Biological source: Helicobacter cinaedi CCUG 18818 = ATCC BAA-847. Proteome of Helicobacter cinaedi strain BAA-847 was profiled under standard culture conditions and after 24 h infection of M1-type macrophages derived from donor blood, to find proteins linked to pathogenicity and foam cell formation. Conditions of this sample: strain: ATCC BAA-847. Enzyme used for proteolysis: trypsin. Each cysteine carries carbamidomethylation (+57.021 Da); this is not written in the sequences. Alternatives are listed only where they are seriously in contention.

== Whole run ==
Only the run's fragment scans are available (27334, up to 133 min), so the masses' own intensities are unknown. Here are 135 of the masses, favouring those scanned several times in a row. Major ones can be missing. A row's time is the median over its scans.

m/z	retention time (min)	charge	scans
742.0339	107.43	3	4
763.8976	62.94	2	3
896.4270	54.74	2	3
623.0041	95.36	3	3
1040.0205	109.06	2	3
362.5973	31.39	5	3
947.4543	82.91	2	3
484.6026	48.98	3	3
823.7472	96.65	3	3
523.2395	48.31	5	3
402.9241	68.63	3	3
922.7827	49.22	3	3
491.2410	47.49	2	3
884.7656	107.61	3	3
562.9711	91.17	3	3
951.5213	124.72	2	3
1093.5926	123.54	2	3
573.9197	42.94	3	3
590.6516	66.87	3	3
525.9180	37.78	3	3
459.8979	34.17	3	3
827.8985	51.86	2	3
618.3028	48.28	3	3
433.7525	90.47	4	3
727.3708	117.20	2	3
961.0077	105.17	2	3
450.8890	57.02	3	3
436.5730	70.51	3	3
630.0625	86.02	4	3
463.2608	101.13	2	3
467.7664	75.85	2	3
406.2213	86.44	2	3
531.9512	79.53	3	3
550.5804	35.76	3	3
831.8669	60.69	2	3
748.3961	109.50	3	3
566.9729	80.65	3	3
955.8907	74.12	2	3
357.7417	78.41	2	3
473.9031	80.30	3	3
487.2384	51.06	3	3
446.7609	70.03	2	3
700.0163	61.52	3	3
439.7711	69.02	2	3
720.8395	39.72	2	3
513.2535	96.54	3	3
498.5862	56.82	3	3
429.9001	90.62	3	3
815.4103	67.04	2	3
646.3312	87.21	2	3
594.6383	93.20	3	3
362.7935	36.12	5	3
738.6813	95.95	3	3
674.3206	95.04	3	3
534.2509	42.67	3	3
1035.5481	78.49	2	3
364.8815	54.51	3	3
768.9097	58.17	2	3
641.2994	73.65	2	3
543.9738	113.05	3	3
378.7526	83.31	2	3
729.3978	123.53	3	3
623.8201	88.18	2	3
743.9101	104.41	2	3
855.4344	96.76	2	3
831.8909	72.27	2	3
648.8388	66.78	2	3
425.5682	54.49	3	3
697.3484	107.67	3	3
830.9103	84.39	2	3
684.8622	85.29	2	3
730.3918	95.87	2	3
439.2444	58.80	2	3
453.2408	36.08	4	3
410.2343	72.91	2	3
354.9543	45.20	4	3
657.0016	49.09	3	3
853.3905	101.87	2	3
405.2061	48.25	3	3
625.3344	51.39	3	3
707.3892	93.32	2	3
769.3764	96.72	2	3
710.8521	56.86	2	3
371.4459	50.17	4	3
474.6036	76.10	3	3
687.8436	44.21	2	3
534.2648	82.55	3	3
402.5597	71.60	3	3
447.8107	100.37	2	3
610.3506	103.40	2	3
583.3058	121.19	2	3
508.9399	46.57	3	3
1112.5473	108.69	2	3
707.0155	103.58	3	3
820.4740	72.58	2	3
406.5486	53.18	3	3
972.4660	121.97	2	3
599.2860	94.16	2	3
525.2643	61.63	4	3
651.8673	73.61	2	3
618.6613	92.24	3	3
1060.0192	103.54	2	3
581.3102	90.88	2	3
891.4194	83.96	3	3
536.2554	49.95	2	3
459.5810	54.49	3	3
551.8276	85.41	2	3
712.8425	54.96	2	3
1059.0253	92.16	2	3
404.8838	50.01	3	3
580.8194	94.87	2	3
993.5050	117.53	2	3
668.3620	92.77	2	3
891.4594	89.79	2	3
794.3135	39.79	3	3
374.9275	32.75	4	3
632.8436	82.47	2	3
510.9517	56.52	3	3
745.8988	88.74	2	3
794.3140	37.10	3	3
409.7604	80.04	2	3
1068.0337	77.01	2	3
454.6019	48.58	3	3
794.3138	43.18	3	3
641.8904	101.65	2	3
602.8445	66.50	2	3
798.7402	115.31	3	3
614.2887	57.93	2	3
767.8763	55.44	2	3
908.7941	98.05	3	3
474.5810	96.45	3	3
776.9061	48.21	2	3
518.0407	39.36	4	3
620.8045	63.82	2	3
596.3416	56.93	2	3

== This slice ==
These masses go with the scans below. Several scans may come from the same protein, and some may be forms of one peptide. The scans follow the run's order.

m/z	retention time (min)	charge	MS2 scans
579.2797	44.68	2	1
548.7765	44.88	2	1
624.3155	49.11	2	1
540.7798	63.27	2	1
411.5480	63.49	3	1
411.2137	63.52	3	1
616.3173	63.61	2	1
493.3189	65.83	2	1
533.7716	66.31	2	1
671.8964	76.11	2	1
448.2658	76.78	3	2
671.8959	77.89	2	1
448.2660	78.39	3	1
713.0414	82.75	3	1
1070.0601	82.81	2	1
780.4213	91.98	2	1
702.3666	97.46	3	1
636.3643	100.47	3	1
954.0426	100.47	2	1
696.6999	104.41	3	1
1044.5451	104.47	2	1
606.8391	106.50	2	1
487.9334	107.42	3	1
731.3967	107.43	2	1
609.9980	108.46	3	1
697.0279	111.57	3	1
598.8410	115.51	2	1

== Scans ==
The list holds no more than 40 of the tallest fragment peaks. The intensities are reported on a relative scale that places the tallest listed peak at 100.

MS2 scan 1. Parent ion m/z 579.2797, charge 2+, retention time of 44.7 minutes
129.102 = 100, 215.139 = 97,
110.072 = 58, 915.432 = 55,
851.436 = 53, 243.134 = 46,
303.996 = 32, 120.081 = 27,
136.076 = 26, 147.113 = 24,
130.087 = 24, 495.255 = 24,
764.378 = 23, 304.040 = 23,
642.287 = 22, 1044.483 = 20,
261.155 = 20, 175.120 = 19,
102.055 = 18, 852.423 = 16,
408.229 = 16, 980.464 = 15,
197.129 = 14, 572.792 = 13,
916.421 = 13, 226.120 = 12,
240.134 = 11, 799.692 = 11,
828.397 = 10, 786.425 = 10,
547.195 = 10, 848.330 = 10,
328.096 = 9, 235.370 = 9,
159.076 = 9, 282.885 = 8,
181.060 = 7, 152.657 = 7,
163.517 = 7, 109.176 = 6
Fragment matches:
147.113  y1 +K
261.155  y2 +N
408.229  y3 +F
495.255  y4 +S
642.287  y5 +M[Oxidation]
828.397  y7 +SV
915.432  y8 +S
1044.483  y9 +E
243.134  b2 +IE
129.102  y1-H2O
130.087  y1-NH3
980.464  y9-CH4SO
215.139  a2
102.055  immonium E
120.081  immonium F
ID: IESSVM[Oxidation]SFNK, 99%

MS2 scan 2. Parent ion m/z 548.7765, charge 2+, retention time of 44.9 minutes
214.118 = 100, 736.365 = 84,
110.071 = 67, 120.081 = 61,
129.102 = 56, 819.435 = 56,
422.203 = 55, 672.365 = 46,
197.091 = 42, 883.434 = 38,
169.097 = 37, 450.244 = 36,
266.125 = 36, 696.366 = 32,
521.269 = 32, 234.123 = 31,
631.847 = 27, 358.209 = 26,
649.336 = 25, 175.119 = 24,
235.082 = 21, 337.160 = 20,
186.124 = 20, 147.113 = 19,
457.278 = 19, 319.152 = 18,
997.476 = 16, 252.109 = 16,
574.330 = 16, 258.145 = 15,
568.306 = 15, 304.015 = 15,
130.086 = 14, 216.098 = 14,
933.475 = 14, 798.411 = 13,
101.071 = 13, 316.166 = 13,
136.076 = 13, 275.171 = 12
Fragment matches:
147.113  y1 +K
275.171  y2 +Q
422.203  y3 +M[Oxidation]
649.336  y5 +QV
736.365  y6 +S
883.434  y7 +F
997.476  y8 +N
214.118  b2 +VN
129.102  y1-H2O
130.086  y1-NH3
258.145  y2-NH3
358.209  y3-CH4SO
457.278  y4-CH4SO
672.365  y6-CH4SO
819.435  y7-CH4SO
933.475  y8-CH4SO
197.091  b2-NH3
186.124  a2
216.098  int SQ
101.071  immonium Q
120.081  immonium F
ID: VNFSQVM[Oxidation]QK, 99%

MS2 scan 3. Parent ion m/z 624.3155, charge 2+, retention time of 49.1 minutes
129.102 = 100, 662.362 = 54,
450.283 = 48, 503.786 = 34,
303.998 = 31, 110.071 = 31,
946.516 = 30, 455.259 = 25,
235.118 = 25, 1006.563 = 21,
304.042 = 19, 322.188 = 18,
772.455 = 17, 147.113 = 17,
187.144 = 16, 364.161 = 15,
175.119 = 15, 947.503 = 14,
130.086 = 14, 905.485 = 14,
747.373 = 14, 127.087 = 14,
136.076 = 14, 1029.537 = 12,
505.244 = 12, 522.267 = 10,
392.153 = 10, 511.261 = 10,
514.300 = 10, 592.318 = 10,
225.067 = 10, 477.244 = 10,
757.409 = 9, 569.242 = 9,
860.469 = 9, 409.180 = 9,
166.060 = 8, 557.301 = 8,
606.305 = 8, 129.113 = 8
Fragment matches:
147.113  y1 +K
450.283  y3 +FR
662.362  y5 +PD
946.516  y8 +GNI
129.102  y1-H2O
130.086  y1-NH3
409.180  b5-CH4SO
522.267  b6-CH4SO
569.242  b6-NH3
127.087  a2
592.318  precursor-CH4SO++
129.113  immonium R
ID: GPM[Oxidation]GNIPDFRK, 90%

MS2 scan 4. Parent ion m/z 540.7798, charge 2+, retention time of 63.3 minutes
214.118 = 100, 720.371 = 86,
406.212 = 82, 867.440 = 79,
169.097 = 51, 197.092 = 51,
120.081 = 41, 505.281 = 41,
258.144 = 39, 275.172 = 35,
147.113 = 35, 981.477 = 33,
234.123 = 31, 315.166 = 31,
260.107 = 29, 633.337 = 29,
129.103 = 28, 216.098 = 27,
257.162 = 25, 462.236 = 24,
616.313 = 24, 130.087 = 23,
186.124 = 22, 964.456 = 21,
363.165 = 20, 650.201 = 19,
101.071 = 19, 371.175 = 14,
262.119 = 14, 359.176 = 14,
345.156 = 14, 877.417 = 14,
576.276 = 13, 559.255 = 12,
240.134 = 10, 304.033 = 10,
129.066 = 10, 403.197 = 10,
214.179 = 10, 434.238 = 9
Compared with scan 2, this peptide measures about 15.99 Da lighter. Shared peaks include scan 2's b2, y1 and y2. Moved by the same mass: that scan's y3 to 406.212, y5 to 633.337, y6 to 720.371, y7 to 867.440, y8 to 981.477.
Fragment matches:
147.113  y1 +K
275.172  y2 +Q
406.212  y3 +M
505.281  y4 +V
633.337  y5 +Q
720.371  y6 +S
867.440  y7 +F
981.477  y8 +N
214.118  b2 +VN
576.276  b5 +FSQ
129.103  y1-H2O
130.087  y1-NH3
257.162  y2-H2O
258.144  y2-NH3
616.313  y5-NH3
964.456  y8-NH3
197.092  b2-NH3
559.255  b5-NH3
186.124  a2
216.098  int SQ
234.123  int NF-CO
260.107  int MQ
262.119  int NF
315.166  int SQV
345.156  int FSQ-H2O
359.176  int QVM
363.165  int FSQ
462.236  int FSQV
101.071  immonium Q
120.081  immonium F
ID: VNFSQVMQK, 99%

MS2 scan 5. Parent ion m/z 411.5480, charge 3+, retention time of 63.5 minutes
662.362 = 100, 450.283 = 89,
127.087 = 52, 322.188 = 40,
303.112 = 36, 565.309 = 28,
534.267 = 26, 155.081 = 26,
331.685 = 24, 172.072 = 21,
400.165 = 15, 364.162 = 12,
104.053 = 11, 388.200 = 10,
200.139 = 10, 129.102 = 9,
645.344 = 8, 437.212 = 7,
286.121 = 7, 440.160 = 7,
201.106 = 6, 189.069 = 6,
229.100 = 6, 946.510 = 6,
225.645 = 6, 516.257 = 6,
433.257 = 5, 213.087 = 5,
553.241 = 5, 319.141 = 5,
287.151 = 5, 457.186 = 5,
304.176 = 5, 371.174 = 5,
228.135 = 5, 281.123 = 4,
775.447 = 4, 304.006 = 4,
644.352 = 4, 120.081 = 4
Fragment matches:
450.283  y3 +FRK
225.645  y3++
565.309  y4 +D
662.362  y5 +P
331.685  y5++
775.447  y6 +I
946.510  y8 +GN
155.081  b2 +GP
286.121  b3 +M
457.186  b5 +GN
129.102  y1-H2O
433.257  y3-NH3
644.352  y5-H2O
440.160  b5-NH3
553.241  b6-NH3
127.087  a2
172.072  int GN
189.069  int MG
200.139  int NI-CO
201.106  int PM-CO
213.087  int PD
228.135  int NI
229.100  int PM
303.112  int MGN
304.176  int FR
400.165  int PMGN
516.257  int PDFR
104.053  immonium M
120.081  immonium F
ID: GPMGNIPDFRK as its M+1 isotope, 99%

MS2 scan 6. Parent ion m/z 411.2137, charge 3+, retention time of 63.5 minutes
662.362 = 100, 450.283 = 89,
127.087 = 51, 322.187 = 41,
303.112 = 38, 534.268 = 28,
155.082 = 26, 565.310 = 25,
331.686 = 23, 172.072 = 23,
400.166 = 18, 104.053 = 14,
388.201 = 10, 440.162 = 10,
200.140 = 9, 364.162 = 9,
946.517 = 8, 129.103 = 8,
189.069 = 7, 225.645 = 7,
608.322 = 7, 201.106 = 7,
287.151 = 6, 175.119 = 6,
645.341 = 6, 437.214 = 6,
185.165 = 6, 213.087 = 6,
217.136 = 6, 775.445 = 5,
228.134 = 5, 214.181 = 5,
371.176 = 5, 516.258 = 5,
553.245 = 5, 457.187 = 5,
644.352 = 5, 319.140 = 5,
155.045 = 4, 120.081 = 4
Compared with scan 3, this peptide measures about 16.00 Da lighter. The peaks in common include that scan's y3, y5 and y8.
Fragment matches:
450.283  y3 +FRK
225.645  y3++
565.310  y4 +D
662.362  y5 +P
331.686  y5++
775.445  y6 +I
946.517  y8 +GN
155.082  b2 +GP
457.187  b5 +MGN
129.103  y1-H2O
644.352  y5-H2O
645.341  y5-NH3
440.162  b5-NH3
553.245  b6-NH3
127.087  a2
172.072  int GN
189.069  int MG
200.140  int NI-CO
213.087  int PD
228.134  int NI
303.112  int MGN
400.166  int PMGN
516.258  int PDFR
104.053  immonium M
120.081  immonium F
ID: GPMGNIPDFRK, 99%

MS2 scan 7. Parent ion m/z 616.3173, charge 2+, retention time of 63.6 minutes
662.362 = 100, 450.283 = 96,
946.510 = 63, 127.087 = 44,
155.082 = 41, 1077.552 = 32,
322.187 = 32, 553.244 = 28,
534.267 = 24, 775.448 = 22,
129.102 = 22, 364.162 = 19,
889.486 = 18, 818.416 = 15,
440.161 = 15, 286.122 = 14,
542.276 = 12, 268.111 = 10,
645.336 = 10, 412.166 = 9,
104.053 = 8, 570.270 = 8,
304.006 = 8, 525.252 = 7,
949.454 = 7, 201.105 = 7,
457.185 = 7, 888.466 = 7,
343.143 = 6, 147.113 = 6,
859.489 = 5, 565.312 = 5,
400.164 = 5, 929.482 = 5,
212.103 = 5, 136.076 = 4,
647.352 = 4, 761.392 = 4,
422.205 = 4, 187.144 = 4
The same neutral mass as scan 6, in a different charge state and at about the same time. Recurring here: that scan's b2, b5, y3, y4, y5, y6 and y8.
Fragment matches:
147.113  y1 +K
450.283  y3 +FR
565.312  y4 +D
662.362  y5 +P
775.448  y6 +I
889.486  y7 +N
946.510  y8 +G
1077.552  y9 +M
155.082  b2 +GP
286.122  b3 +M
343.143  b4 +G
457.185  b5 +N
570.270  b6 +I
129.102  y1-H2O
645.336  y5-NH3
929.482  y8-NH3
268.111  b3-H2O
440.161  b5-NH3
553.244  b6-NH3
127.087  a2
542.276  a6
400.164  int PMGN
104.053  immonium M
ID: GPMGNIPDFRK, 99%

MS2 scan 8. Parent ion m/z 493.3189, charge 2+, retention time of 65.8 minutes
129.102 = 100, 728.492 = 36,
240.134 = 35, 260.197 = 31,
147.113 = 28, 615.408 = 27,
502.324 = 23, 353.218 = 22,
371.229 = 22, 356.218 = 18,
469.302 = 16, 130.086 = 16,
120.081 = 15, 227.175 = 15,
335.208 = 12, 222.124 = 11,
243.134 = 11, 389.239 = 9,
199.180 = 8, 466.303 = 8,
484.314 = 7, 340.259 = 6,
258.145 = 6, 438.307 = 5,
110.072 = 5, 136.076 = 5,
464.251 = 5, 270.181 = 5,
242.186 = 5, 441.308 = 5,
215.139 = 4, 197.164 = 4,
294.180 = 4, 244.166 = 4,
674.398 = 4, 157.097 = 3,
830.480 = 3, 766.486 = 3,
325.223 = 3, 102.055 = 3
Fragment matches:
147.113  y1 +K
260.197  y2 +I
389.239  y3 +E
502.324  y4 +L
615.408  y5 +L
728.492  y6 +L
258.145  b2 +EK
371.229  b3 +L
484.314  b4 +L
129.102  y1-H2O
130.086  y1-NH3
242.186  y2-H2O
240.134  b2-H2O
353.218  b3-H2O
466.303  b4-H2O
102.055  a1
199.180  int LL-CO
215.139  int LE-CO
227.175  int LL
243.134  int LE
340.259  int LLL
356.218  int LLE
469.302  int LLLE
ID: EKLLLEIK, 99%

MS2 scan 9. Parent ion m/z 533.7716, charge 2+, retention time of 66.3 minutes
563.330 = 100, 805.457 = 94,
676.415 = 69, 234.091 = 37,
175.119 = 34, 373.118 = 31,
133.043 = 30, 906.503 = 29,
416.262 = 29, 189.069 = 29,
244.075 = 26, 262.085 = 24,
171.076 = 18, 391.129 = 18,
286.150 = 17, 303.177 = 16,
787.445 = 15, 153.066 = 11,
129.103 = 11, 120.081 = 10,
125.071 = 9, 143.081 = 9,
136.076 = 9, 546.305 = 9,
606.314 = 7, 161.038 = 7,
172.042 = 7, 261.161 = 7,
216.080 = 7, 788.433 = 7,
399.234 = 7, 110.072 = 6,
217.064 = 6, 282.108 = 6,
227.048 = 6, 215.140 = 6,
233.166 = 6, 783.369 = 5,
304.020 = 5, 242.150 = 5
Fragment matches:
175.119  y1 +R
303.177  y2 +Q
416.262  y3 +L
563.330  y4 +F
676.415  y5 +I
805.457  y6 +E
906.503  y7 +T
262.085  b2 +CT
391.129  b3 +E
286.150  y2-NH3
399.234  y3-NH3
546.305  y4-NH3
787.445  y6-H2O
788.433  y6-NH3
244.075  b2-H2O
373.118  b3-H2O
133.043  a1
234.091  a2
233.166  int IF-CO
242.150  int LQ
261.161  int IF
120.081  immonium F
ID: CTEIFLQR, 99%

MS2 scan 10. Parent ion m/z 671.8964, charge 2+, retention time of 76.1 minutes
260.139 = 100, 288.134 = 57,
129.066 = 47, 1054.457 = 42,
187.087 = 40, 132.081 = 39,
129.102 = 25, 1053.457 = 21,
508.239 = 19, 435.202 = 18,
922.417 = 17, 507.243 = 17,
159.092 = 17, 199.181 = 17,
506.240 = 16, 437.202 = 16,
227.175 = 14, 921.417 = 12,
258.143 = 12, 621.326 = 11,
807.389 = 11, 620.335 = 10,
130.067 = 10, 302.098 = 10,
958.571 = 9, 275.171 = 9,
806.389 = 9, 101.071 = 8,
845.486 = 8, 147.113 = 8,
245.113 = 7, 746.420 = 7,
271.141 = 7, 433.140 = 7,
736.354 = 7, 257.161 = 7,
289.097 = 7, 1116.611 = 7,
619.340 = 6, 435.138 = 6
Fragment matches:
1116.611  y9
227.175  b2 +LL
258.143  y2-H2O
199.181  a2
ID: LLLEIKEEVKE, 60%

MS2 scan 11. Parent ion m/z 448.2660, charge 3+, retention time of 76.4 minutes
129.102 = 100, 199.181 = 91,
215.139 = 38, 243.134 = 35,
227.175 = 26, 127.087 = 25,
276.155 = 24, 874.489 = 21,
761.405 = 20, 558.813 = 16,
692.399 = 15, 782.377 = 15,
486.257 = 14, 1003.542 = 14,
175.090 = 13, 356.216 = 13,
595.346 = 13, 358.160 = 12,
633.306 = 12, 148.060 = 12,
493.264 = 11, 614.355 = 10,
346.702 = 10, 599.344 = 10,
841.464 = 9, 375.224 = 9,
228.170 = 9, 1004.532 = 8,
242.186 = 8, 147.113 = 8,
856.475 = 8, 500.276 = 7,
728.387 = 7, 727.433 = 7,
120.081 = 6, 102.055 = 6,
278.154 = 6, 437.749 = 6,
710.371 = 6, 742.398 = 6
Fragment matches:
148.060  y1 +E
276.155  y2 +K
375.224  y3 +V
633.306  y5 +EE
761.405  y6 +K
874.489  y7 +I
437.749  y7++
558.813  y9++ +LE
227.175  b2 +LL
486.257  y4-H2O
856.475  y7-H2O
493.264  y8-H2O++
199.181  a2
215.139  int LE-CO
228.170  int VK
242.186  int IK
243.134  int LE
356.216  int LLE
358.160  int EEV
500.276  int EIKE
102.055  immonium E
ID: LLLEIKEEVKE, 99%

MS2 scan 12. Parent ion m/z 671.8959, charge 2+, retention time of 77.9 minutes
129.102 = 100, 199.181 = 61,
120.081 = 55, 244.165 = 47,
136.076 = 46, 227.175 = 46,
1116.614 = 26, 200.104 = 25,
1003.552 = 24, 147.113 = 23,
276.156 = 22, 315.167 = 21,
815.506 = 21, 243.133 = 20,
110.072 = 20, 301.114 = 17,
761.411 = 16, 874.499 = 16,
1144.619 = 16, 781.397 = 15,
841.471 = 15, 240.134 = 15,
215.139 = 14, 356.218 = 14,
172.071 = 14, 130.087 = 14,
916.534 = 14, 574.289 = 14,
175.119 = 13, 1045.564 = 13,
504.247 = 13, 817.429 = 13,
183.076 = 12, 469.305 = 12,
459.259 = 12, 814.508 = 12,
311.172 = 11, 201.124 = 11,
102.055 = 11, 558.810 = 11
The same neutral mass as scan 11, at another charge. Recurring here: scan 11's b2, y2, y6, y7 and y9++.
Fragment matches:
276.156  y2 +KE
761.411  y6
874.499  y7 +I
1116.614  y9 +LE
558.810  y9++
227.175  b2 +LL
469.305  b4 +LE
199.181  a2
356.218  int LLE
102.055  immonium E
ID: LLLEIKEEVKE, 90%

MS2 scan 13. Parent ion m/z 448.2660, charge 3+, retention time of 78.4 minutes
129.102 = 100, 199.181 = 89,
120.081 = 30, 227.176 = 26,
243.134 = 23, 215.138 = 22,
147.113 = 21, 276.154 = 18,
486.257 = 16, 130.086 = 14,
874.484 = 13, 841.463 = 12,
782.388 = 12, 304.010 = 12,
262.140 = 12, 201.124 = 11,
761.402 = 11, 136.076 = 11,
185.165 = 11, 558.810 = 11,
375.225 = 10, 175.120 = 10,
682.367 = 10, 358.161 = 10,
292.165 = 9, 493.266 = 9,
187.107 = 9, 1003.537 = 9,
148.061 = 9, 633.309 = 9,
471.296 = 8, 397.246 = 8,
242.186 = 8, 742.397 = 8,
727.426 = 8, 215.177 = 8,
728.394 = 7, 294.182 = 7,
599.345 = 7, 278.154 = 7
Same precursor as scan 11, but 2 min later. Shared peaks include scan 11's b2, y1, y2, y3, y5, y6, y7 and y9++.
Fragment matches:
148.061  y1 +E
276.154  y2 +K
375.225  y3 +V
633.309  y5 +EE
761.402  y6 +K
874.484  y7 +I
1003.537  y8 +E
558.810  y9++ +L
227.176  b2 +LL
486.257  y4-H2O
493.266  y8-H2O++
199.181  a2
358.161  int EEV
ID: LLLEIKEEVKE, 99%

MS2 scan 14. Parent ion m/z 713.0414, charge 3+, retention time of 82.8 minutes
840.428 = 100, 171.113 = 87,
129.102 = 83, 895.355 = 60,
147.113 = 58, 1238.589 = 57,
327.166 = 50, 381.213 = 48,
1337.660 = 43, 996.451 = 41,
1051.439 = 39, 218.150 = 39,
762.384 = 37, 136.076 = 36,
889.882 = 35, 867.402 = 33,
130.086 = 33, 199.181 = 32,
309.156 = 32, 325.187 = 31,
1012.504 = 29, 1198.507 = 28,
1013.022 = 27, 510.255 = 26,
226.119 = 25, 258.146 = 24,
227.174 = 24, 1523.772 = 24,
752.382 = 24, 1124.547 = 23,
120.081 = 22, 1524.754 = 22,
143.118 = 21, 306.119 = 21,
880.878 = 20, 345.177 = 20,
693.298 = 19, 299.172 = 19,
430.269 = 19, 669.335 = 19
Fragment matches:
147.113  y1 +K
218.150  y2 +A
381.213  y3 +Y
510.255  y4 +E
752.382  y6 +EL
867.402  y7 +D
996.451  y8 +E
1124.547  y9 +K
1238.589  y10 +N
1337.660  y11 +V
669.335  y11++
1523.772  y13 +SV
762.384  y13++
840.428  y15++ +GV
1012.504  y19++
171.113  b2 +LG
258.146  b3 +S
345.177  b4 +S
129.102  y1-H2O
130.086  y1-NH3
327.166  b4-H2O
143.118  a2
136.076  immonium Y
ID: LGSSIGVSVVNKEDELEYAK, 99%

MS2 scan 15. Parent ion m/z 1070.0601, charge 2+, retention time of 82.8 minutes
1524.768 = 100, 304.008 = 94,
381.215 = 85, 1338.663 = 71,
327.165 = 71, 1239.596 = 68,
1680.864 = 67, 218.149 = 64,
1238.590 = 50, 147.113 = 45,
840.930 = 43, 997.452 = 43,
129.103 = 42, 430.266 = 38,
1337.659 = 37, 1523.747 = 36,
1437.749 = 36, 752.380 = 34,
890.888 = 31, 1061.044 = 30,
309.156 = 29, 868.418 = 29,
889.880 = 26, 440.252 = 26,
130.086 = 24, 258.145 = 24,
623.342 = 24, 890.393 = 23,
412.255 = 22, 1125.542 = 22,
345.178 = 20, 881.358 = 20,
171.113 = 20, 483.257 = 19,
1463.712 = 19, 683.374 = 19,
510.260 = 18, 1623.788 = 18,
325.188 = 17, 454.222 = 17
Fragment matches:
147.113  y1 +K
218.149  y2 +A
381.215  y3 +Y
510.260  y4 +E
623.342  y5 +L
752.380  y6 +E
1238.590  y10
1337.659  y11 +V
1523.747  y13 +SV
171.113  b2 +LG
258.145  b3 +S
345.178  b4 +S
129.103  y1-H2O
130.086  y1-NH3
327.165  b4-H2O
440.252  b5-H2O
683.374  b8-H2O
1239.596  y10 isotope
1338.663  y11 isotope
ID: LGSSIGVSVVNKEDELEYAK as its M+2 isotope, 99%

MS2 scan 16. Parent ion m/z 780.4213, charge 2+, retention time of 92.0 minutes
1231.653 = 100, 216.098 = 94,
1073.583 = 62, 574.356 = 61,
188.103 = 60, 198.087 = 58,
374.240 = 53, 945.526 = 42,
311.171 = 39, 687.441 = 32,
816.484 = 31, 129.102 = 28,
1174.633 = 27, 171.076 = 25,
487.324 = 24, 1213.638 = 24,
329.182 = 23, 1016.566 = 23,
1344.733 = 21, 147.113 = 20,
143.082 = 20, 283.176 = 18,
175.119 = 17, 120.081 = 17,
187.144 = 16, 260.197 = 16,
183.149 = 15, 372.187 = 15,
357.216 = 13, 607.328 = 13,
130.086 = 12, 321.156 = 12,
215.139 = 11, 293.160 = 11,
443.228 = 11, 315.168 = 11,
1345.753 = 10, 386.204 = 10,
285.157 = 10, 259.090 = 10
Fragment matches:
147.113  y1 +K
260.197  y2 +L
374.240  y3 +N
487.324  y4 +I
574.356  y5 +S
687.441  y6 +L
816.484  y7 +E
945.526  y8 +E
1016.566  y9 +A
1073.583  y10 +G
1174.633  y11 +T
1231.653  y12 +G
1344.733  y13 +L
216.098  b2 +NT
329.182  b3 +L
386.204  b4 +G
129.102  y1-H2O
130.086  y1-NH3
357.216  y3-NH3
1213.638  y12-H2O
607.328  y12-H2O++
198.087  b2-H2O
311.171  b3-H2O
188.103  a2
187.144  int TL-CO
215.139  int TL
315.168  int SIN
ID: NTLGTGAEELSINLK, 99%

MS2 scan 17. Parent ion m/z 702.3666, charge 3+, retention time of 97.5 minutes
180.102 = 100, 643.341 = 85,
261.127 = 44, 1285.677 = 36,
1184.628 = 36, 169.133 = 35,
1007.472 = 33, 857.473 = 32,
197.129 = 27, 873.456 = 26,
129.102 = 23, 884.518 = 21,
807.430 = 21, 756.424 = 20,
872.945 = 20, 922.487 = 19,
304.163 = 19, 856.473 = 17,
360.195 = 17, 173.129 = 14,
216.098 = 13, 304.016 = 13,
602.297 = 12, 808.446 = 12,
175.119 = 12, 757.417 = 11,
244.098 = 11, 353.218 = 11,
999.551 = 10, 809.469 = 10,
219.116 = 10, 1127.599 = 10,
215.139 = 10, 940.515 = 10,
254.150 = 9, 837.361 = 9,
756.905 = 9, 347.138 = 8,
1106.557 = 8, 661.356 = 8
Fragment matches:
175.119  y1 +R
304.163  y2 +E
643.341  y5 +PLE
756.424  y6 +L
884.518  y7 +K
999.551  y8 +D
1127.599  y10 +GA
1184.628  y11 +G
1285.677  y12 +T
756.905  y14++ +NL
807.430  y15++ +T
872.945  y16++ +M
922.487  y17++ +V
261.127  b2 +LM[Oxidation]
360.195  b3 +V
197.129  b2-CH4SO
215.139  int LT
216.098  int TN
347.138  int MTN
ID: LM[Oxidation]VMTNLTGGADKLPLEER as its M+1 isotope, 99%

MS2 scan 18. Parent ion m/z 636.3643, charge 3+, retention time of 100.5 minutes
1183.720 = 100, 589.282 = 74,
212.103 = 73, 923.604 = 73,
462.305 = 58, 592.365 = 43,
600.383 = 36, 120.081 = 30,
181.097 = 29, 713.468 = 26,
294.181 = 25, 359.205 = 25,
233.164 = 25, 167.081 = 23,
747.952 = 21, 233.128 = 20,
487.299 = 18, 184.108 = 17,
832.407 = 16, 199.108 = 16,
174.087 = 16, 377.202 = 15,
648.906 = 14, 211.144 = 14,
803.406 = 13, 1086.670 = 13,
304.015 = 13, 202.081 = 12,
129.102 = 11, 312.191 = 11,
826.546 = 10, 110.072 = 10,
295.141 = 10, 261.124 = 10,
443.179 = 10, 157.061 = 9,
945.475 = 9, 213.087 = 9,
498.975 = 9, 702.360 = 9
Fragment matches:
359.205  y3 +PSR
487.299  y4 +K
600.383  y5 +L
713.468  y6 +I
826.546  y7 +L
923.604  y8 +P
462.305  y8++
1086.670  y9 +Y
1183.720  y10 +P
592.365  y10++
648.906  y11++ +L
747.952  y13++ +PT
202.081  b2 +NS
803.406  b8-H2O
174.087  a2
181.097  int PT-H2O
184.108  int PN-CO
199.108  int PT
211.144  int LP
212.103  int PN
233.128  int PY-CO
261.124  int PY
294.181  int PTL-H2O
312.191  int PTL
ID: NSPNPTLPYPLILKPSR, 99%

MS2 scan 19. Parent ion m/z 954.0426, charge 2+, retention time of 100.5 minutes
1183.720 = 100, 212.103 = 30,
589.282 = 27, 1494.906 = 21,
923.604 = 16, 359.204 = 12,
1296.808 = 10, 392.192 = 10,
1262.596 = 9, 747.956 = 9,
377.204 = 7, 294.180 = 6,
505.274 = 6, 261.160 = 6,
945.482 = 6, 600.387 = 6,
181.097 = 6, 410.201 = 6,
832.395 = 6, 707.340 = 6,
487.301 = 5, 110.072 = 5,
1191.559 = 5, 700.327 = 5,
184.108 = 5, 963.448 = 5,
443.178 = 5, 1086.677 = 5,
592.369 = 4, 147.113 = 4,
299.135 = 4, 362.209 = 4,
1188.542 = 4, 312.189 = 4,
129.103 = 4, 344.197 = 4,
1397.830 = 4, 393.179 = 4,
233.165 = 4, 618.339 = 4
The same neutral mass as scan 18, in a different charge state and at about the same time. Shared peaks include that scan's y3, y4, y5, y8, y9, y10, y10++ and y13++.
Fragment matches:
359.204  y3 +PSR
487.301  y4 +K
600.387  y5 +L
923.604  y8 +PLI
1086.677  y9 +Y
1183.720  y10 +P
592.369  y10++
1296.808  y11 +L
1494.906  y13 +PT
747.956  y13++
299.135  b3 +NSP
707.340  b7-NH3
184.108  int PN-CO
212.103  int PN
410.201  int PNPT
ID: NSPNPTLPYPLILKPSR, 98%
Further peaks fit a co-eluting peptide: LFTFHADICTLPDTEK (2+), giving y1 147.113, b2 261.160, b3 362.209, y3 377.204, y5 589.282, b7 832.395, b8 945.482, y8 963.448, y10 1191.559, y11 1262.596

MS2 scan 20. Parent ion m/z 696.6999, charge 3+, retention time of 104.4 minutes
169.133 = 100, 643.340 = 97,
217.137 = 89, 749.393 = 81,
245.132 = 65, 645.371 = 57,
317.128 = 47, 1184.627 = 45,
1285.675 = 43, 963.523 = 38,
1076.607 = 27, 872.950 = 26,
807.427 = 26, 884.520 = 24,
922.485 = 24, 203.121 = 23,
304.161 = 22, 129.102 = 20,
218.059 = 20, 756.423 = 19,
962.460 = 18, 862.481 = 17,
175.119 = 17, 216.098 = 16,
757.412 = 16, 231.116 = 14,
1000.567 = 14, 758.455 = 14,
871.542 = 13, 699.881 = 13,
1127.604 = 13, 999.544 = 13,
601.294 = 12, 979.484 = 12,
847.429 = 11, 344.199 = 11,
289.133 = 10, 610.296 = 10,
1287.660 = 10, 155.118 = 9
Fragment matches:
175.119  y1 +R
304.161  y2 +E
643.340  y5 +PLE
756.423  y6 +L
884.520  y7 +K
999.544  y8 +D
1127.604  y10 +GA
1184.627  y11 +G
1285.675  y12 +T
699.881  y13++ +L
807.427  y15++ +TN
872.950  y16++ +M
922.485  y17++ +V
245.132  b2 +LM
344.199  b3 +V
979.484  y18-NH3++
217.137  a2
203.121  int MV-CO
216.098  int TN
231.116  int MV
ID: LMVMTNLTGGADKLPLEER, 99%
Further peaks fit a co-eluting peptide: RVFITDDDKELLPPYLR (3+), giving y5 645.371, y6 758.455, b7 847.429, y7 871.542, b8 962.460

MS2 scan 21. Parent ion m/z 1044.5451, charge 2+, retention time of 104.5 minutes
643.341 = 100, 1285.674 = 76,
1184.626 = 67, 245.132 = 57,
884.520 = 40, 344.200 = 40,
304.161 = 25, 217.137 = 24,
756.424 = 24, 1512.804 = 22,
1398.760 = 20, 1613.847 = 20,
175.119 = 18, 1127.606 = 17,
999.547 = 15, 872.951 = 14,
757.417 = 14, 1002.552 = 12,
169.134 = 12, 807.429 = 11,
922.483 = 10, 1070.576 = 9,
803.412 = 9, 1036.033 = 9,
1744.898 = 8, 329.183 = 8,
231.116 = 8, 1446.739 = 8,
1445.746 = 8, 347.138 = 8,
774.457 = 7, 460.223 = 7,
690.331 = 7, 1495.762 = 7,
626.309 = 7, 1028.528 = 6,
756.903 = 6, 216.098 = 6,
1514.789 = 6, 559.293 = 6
The same neutral mass as scan 20, at another charge and at about the same time. Recurring here: scan 20's y7, y8, y10, y11, y12, y15++, y16++ and y17++.
Fragment matches:
175.119  y1 +R
304.161  y2 +E
643.341  y5 +PLE
756.424  y6 +L
884.520  y7 +K
999.547  y8 +D
1070.576  y9 +A
1127.606  y10 +G
1184.626  y11 +G
1285.674  y12 +T
1398.760  y13 +L
1512.804  y14 +N
756.903  y14++
1613.847  y15 +T
807.429  y15++
1744.898  y16 +M
872.951  y16++
922.483  y17++ +V
245.132  b2 +LM
344.200  b3 +V
690.331  b6 +MTN
803.412  b7 +L
1445.746  b14
626.309  y5-NH3
1495.762  y14-NH3
217.137  a2
1036.033  precursor-NH3++
216.098  int TN
231.116  int MV
329.183  int TNL
347.138  int MTN
460.223  int MTNL
1446.739  b14 isotope
ID: LMVMTNLTGGADKLPLEER, 99%

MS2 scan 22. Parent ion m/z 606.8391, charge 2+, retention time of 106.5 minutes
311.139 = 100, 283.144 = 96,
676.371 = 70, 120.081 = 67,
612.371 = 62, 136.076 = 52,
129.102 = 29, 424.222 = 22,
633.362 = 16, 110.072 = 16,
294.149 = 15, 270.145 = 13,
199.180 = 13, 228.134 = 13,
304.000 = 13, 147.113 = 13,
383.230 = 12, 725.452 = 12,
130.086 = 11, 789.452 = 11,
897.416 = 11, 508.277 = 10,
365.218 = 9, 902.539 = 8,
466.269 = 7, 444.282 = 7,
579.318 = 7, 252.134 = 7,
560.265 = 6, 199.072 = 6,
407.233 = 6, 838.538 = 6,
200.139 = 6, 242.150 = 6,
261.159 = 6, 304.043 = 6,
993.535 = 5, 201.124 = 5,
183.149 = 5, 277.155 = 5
Fragment matches:
147.113  y1 +K
294.149  y2 +M[Oxidation]
407.233  y3 +L
508.277  y4 +T
579.318  y5 +A
676.371  y6 +P
789.452  y7 +I
902.539  y8 +L
311.139  b2 +FY
424.222  b3 +L
129.102  y1-H2O
130.086  y1-NH3
444.282  y4-CH4SO
612.371  y6-CH4SO
725.452  y7-CH4SO
838.538  y8-CH4SO
283.144  a2
252.134  int PAT-H2O
270.145  int PAT
277.155  int YL
383.230  int IPAT
120.081  immonium F
136.076  immonium Y
ID: FYLIPATLM[Oxidation]K, 99%

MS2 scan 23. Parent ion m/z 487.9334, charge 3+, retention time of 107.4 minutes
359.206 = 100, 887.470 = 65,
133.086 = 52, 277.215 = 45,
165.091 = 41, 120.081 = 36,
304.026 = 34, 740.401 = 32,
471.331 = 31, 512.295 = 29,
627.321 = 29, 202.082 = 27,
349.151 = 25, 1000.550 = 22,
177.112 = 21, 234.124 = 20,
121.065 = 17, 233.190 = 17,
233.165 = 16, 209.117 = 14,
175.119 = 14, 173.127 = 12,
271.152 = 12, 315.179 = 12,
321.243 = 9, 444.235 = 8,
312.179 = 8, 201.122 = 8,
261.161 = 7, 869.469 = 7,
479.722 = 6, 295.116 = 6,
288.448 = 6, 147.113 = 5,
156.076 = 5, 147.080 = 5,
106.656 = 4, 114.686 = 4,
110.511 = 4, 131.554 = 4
Fragment matches:
175.119  y1 +R
312.179  y2 +H
512.295  y4 +SL
627.321  y5 +D
740.401  y6 +L
887.470  y7 +F
444.235  y7++
1000.550  y8 +I
201.122  b2 +IS
869.469  y7-H2O
173.127  a2
349.151  int SNF
120.081  immonium F
ID: ISNFIFLDSLHR, 99%

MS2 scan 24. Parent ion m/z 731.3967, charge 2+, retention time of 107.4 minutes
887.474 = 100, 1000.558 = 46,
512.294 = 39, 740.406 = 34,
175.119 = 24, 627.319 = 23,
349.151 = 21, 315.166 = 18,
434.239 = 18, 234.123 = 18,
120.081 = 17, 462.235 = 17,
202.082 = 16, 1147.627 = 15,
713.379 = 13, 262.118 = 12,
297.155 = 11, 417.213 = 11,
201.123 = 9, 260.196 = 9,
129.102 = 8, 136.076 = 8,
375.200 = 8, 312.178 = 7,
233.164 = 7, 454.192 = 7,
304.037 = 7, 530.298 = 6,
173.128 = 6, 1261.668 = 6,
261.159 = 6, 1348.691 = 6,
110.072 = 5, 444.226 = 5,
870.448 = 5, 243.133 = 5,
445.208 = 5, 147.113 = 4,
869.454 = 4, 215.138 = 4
The same neutral mass as scan 23, in a different charge state and at about the same time. Recurring here: that scan's b2, y1, y2, y4, y5, y6, y7 and y8.
Fragment matches:
175.119  y1 +R
312.178  y2 +H
512.294  y4 +SL
627.319  y5 +D
740.406  y6 +L
887.474  y7 +F
1000.558  y8 +I
1147.627  y9 +F
1261.668  y10 +N
1348.691  y11 +S
201.123  b2 +IS
315.166  b3 +N
462.235  b4 +F
870.448  y7-NH3
297.155  b3-H2O
444.226  b4-H2O
445.208  b4-NH3
173.128  a2
434.239  a4
202.082  int SN
233.164  int FI-CO
234.123  int NF-CO
261.159  int FI
262.118  int NF
349.151  int SNF
375.200  int NFI
110.072  immonium H
120.081  immonium F
ID: ISNFIFLDSLHR, 99%

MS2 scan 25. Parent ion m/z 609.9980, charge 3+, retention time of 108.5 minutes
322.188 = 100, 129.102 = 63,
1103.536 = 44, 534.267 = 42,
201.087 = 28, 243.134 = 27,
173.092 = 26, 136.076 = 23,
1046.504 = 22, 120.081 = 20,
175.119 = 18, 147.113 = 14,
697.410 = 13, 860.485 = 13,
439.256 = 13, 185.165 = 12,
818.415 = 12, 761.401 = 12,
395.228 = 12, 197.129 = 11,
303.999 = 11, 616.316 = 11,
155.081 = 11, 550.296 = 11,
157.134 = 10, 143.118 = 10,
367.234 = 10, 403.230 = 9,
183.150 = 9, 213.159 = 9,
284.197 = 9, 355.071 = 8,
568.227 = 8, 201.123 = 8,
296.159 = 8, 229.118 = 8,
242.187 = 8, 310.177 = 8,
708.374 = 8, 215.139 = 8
Fragment matches:
175.119  y1 +R
322.188  y2 +F
534.267  y4 +PD
761.401  y6 +NI
818.415  y7 +G
1046.504  y9 +PM
1103.536  y10 +G
616.316  y11++ +K
708.374  y13++ +AL
201.087  b2 +EA
296.159  b3-H2O
395.228  b4-H2O
173.092  a2
155.081  int GP
185.165  int LV-CO
213.159  int LV
242.187  int LK
284.197  int ALV
120.081  immonium F
ID: EALVALKGPMGNIPDFR, 99%

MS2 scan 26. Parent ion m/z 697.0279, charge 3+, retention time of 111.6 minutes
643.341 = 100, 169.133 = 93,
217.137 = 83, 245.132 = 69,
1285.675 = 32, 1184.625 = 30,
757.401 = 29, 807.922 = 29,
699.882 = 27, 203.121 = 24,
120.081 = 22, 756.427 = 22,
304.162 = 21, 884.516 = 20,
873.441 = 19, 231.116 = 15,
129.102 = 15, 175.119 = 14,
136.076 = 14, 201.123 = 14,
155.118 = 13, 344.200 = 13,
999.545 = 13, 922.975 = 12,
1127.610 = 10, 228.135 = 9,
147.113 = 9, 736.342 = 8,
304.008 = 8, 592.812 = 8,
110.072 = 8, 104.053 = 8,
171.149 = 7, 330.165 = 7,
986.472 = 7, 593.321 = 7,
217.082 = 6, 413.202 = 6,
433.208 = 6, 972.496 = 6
Compared with scan 20, the neutral mass is about 0.98 Da heavier. Shared peaks include that scan's y5, y6, y7, y8, y10, y11, y12 and y13++. Shifted by that mass, divided by the ion's charge: that scan's y15++ to 807.922, y16++ to 873.441, y17++ to 922.975.
Fragment matches:
175.119  y1 +R
304.162  y2 +E
433.208  y3 +E
643.341  y5 +PL
756.427  y6 +L
884.516  y7 +K
999.545  y8 +D
1127.610  y10 +GA
1184.625  y11 +G
592.812  y11++
1285.675  y12 +T
699.882  y13++ +L
757.401  y14++ +N[Deamidated]
807.922  y15++ +T
873.441  y16++ +M
922.975  y17++ +V
245.132  b2 +LM
344.200  b3 +V
217.137  a2
203.121  int MV-CO
217.082  int TN[Deamidated]
231.116  int MV
330.165  int TN[Deamidated]L
104.053  immonium M
ID: LMVMTN[Deamidated]LTGGADKLPLEER, 99%

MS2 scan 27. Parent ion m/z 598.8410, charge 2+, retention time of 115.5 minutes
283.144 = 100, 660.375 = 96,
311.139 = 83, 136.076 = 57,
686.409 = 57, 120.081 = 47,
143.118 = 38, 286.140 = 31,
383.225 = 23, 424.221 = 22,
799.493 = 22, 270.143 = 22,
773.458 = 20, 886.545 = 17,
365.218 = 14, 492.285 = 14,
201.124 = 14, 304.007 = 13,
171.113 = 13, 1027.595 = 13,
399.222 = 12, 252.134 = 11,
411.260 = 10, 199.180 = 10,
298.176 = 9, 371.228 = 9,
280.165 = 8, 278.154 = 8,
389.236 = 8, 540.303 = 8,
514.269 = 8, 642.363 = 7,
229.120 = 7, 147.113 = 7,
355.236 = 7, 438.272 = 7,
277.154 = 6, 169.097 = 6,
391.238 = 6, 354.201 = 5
Compared with scan 22, this peptide measures about 16.00 Da lighter. Recurring here: scan 22's b2, b3 and y1. Shifted by that mass: scan 22's y2 to 278.154, y3 to 391.238, y4 to 492.285, y6 to 660.375, y7 to 773.458.
Fragment matches:
147.113  y1 +K
278.154  y2 +M
391.238  y3 +L
492.285  y4 +T
660.375  y6 +PA
773.458  y7 +I
886.545  y8 +L
311.139  b2 +FY
424.221  b3 +L
642.363  y6-H2O
283.144  a2
169.097  int PA
252.134  int PAT-H2O
270.143  int PAT
277.154  int YL
514.269  int PATLM
120.081  immonium F
136.076  immonium Y
ID: FYLIPATLMK, 99%

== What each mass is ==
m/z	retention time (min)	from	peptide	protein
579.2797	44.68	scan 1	IESSVM[Oxidation]SFNK	ddl
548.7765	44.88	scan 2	VNFSQVM[Oxidation]QK	Type VI secretion protein, VC_A0107 family (A0AAI8MNF5)
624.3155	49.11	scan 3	GPM[Oxidation]GNIPDFRK	Type VI secretion protein, VC_A0107 family (A0AAI8MNF5)
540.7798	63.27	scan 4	VNFSQVMQK	Type VI secretion protein, VC_A0107 family (A0AAI8MNF5)
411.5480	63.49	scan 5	GPMGNIPDFRK as its M+1 isotope	Type VI secretion protein, VC_A0107 family (A0AAI8MNF5)
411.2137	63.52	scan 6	GPMGNIPDFRK	Type VI secretion protein, VC_A0107 family (A0AAI8MNF5)
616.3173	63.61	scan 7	GPMGNIPDFRK	Type VI secretion protein, VC_A0107 family (A0AAI8MNF5)
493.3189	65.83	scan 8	EKLLLEIK	Type VI secretion protein, VC_A0107 family (A0AAI8MNF5)
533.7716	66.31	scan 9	CTEIFLQR	ddl
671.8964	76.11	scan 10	LLLEIKEEVKE (uncertain)	Type VI secretion protein, VC_A0107 family (A0AAI8MNF5), if the peptide is right
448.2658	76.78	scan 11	LLLEIKEEVKE	Type VI secretion protein, VC_A0107 family (A0AAI8MNF5)
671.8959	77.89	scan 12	LLLEIKEEVKE	Type VI secretion protein, VC_A0107 family (A0AAI8MNF5)
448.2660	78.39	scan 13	LLLEIKEEVKE	Type VI secretion protein, VC_A0107 family (A0AAI8MNF5)
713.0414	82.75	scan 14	LGSSIGVSVVNKEDELEYAK	ddl
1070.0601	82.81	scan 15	LGSSIGVSVVNKEDELEYAK as its M+2 isotope	ddl
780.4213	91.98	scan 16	NTLGTGAEELSINLK	Type VI secretion protein, VC_A0107 family (A0AAI8MNF5)
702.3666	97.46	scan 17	LM[Oxidation]VMTNLTGGADKLPLEER as its M+1 isotope	Type VI secretion protein, VC_A0107 family (A0AAI8MNF5)
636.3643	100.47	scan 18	NSPNPTLPYPLILKPSR	ddl
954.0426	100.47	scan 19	NSPNPTLPYPLILKPSR	ddl
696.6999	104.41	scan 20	LMVMTNLTGGADKLPLEER	Type VI secretion protein, VC_A0107 family (A0AAI8MNF5)
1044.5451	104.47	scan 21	LMVMTNLTGGADKLPLEER	Type VI secretion protein, VC_A0107 family (A0AAI8MNF5)
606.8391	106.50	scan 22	FYLIPATLM[Oxidation]K	ddl
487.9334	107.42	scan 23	ISNFIFLDSLHR	ddl
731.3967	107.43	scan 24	ISNFIFLDSLHR	ddl
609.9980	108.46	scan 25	EALVALKGPMGNIPDFR	Type VI secretion protein, VC_A0107 family (A0AAI8MNF5)
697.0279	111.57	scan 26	LMVMTN[Deamidated]LTGGADKLPLEER	Type VI secretion protein, VC_A0107 family (A0AAI8MNF5)
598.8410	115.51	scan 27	FYLIPATLMK	ddl

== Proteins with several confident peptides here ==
- Scans 1, 9, 14, 15, 18, 19, 22, 23, 24 and 27: 6 peptides of D-alanine--D-alanine ligase (ddl, A0AAI8MLW7). These scans cover residues 32-53, 65-72, 121-130 and 153-189 of its 345 residues.
- Scans 2, 3, 4, 5, 6, 7, 8, 11, 12, 13, 16, 17, 20, 21, 25 and 26: 7 peptides of Type VI secretion protein, VC_A0107 family (HCBAA847_1598, A0AAI8MNF5). These scans cover residues 33-51, 59-67, 78-92, 119-136 and 149-161 of its 161 residues. Scan 10 may belong here too.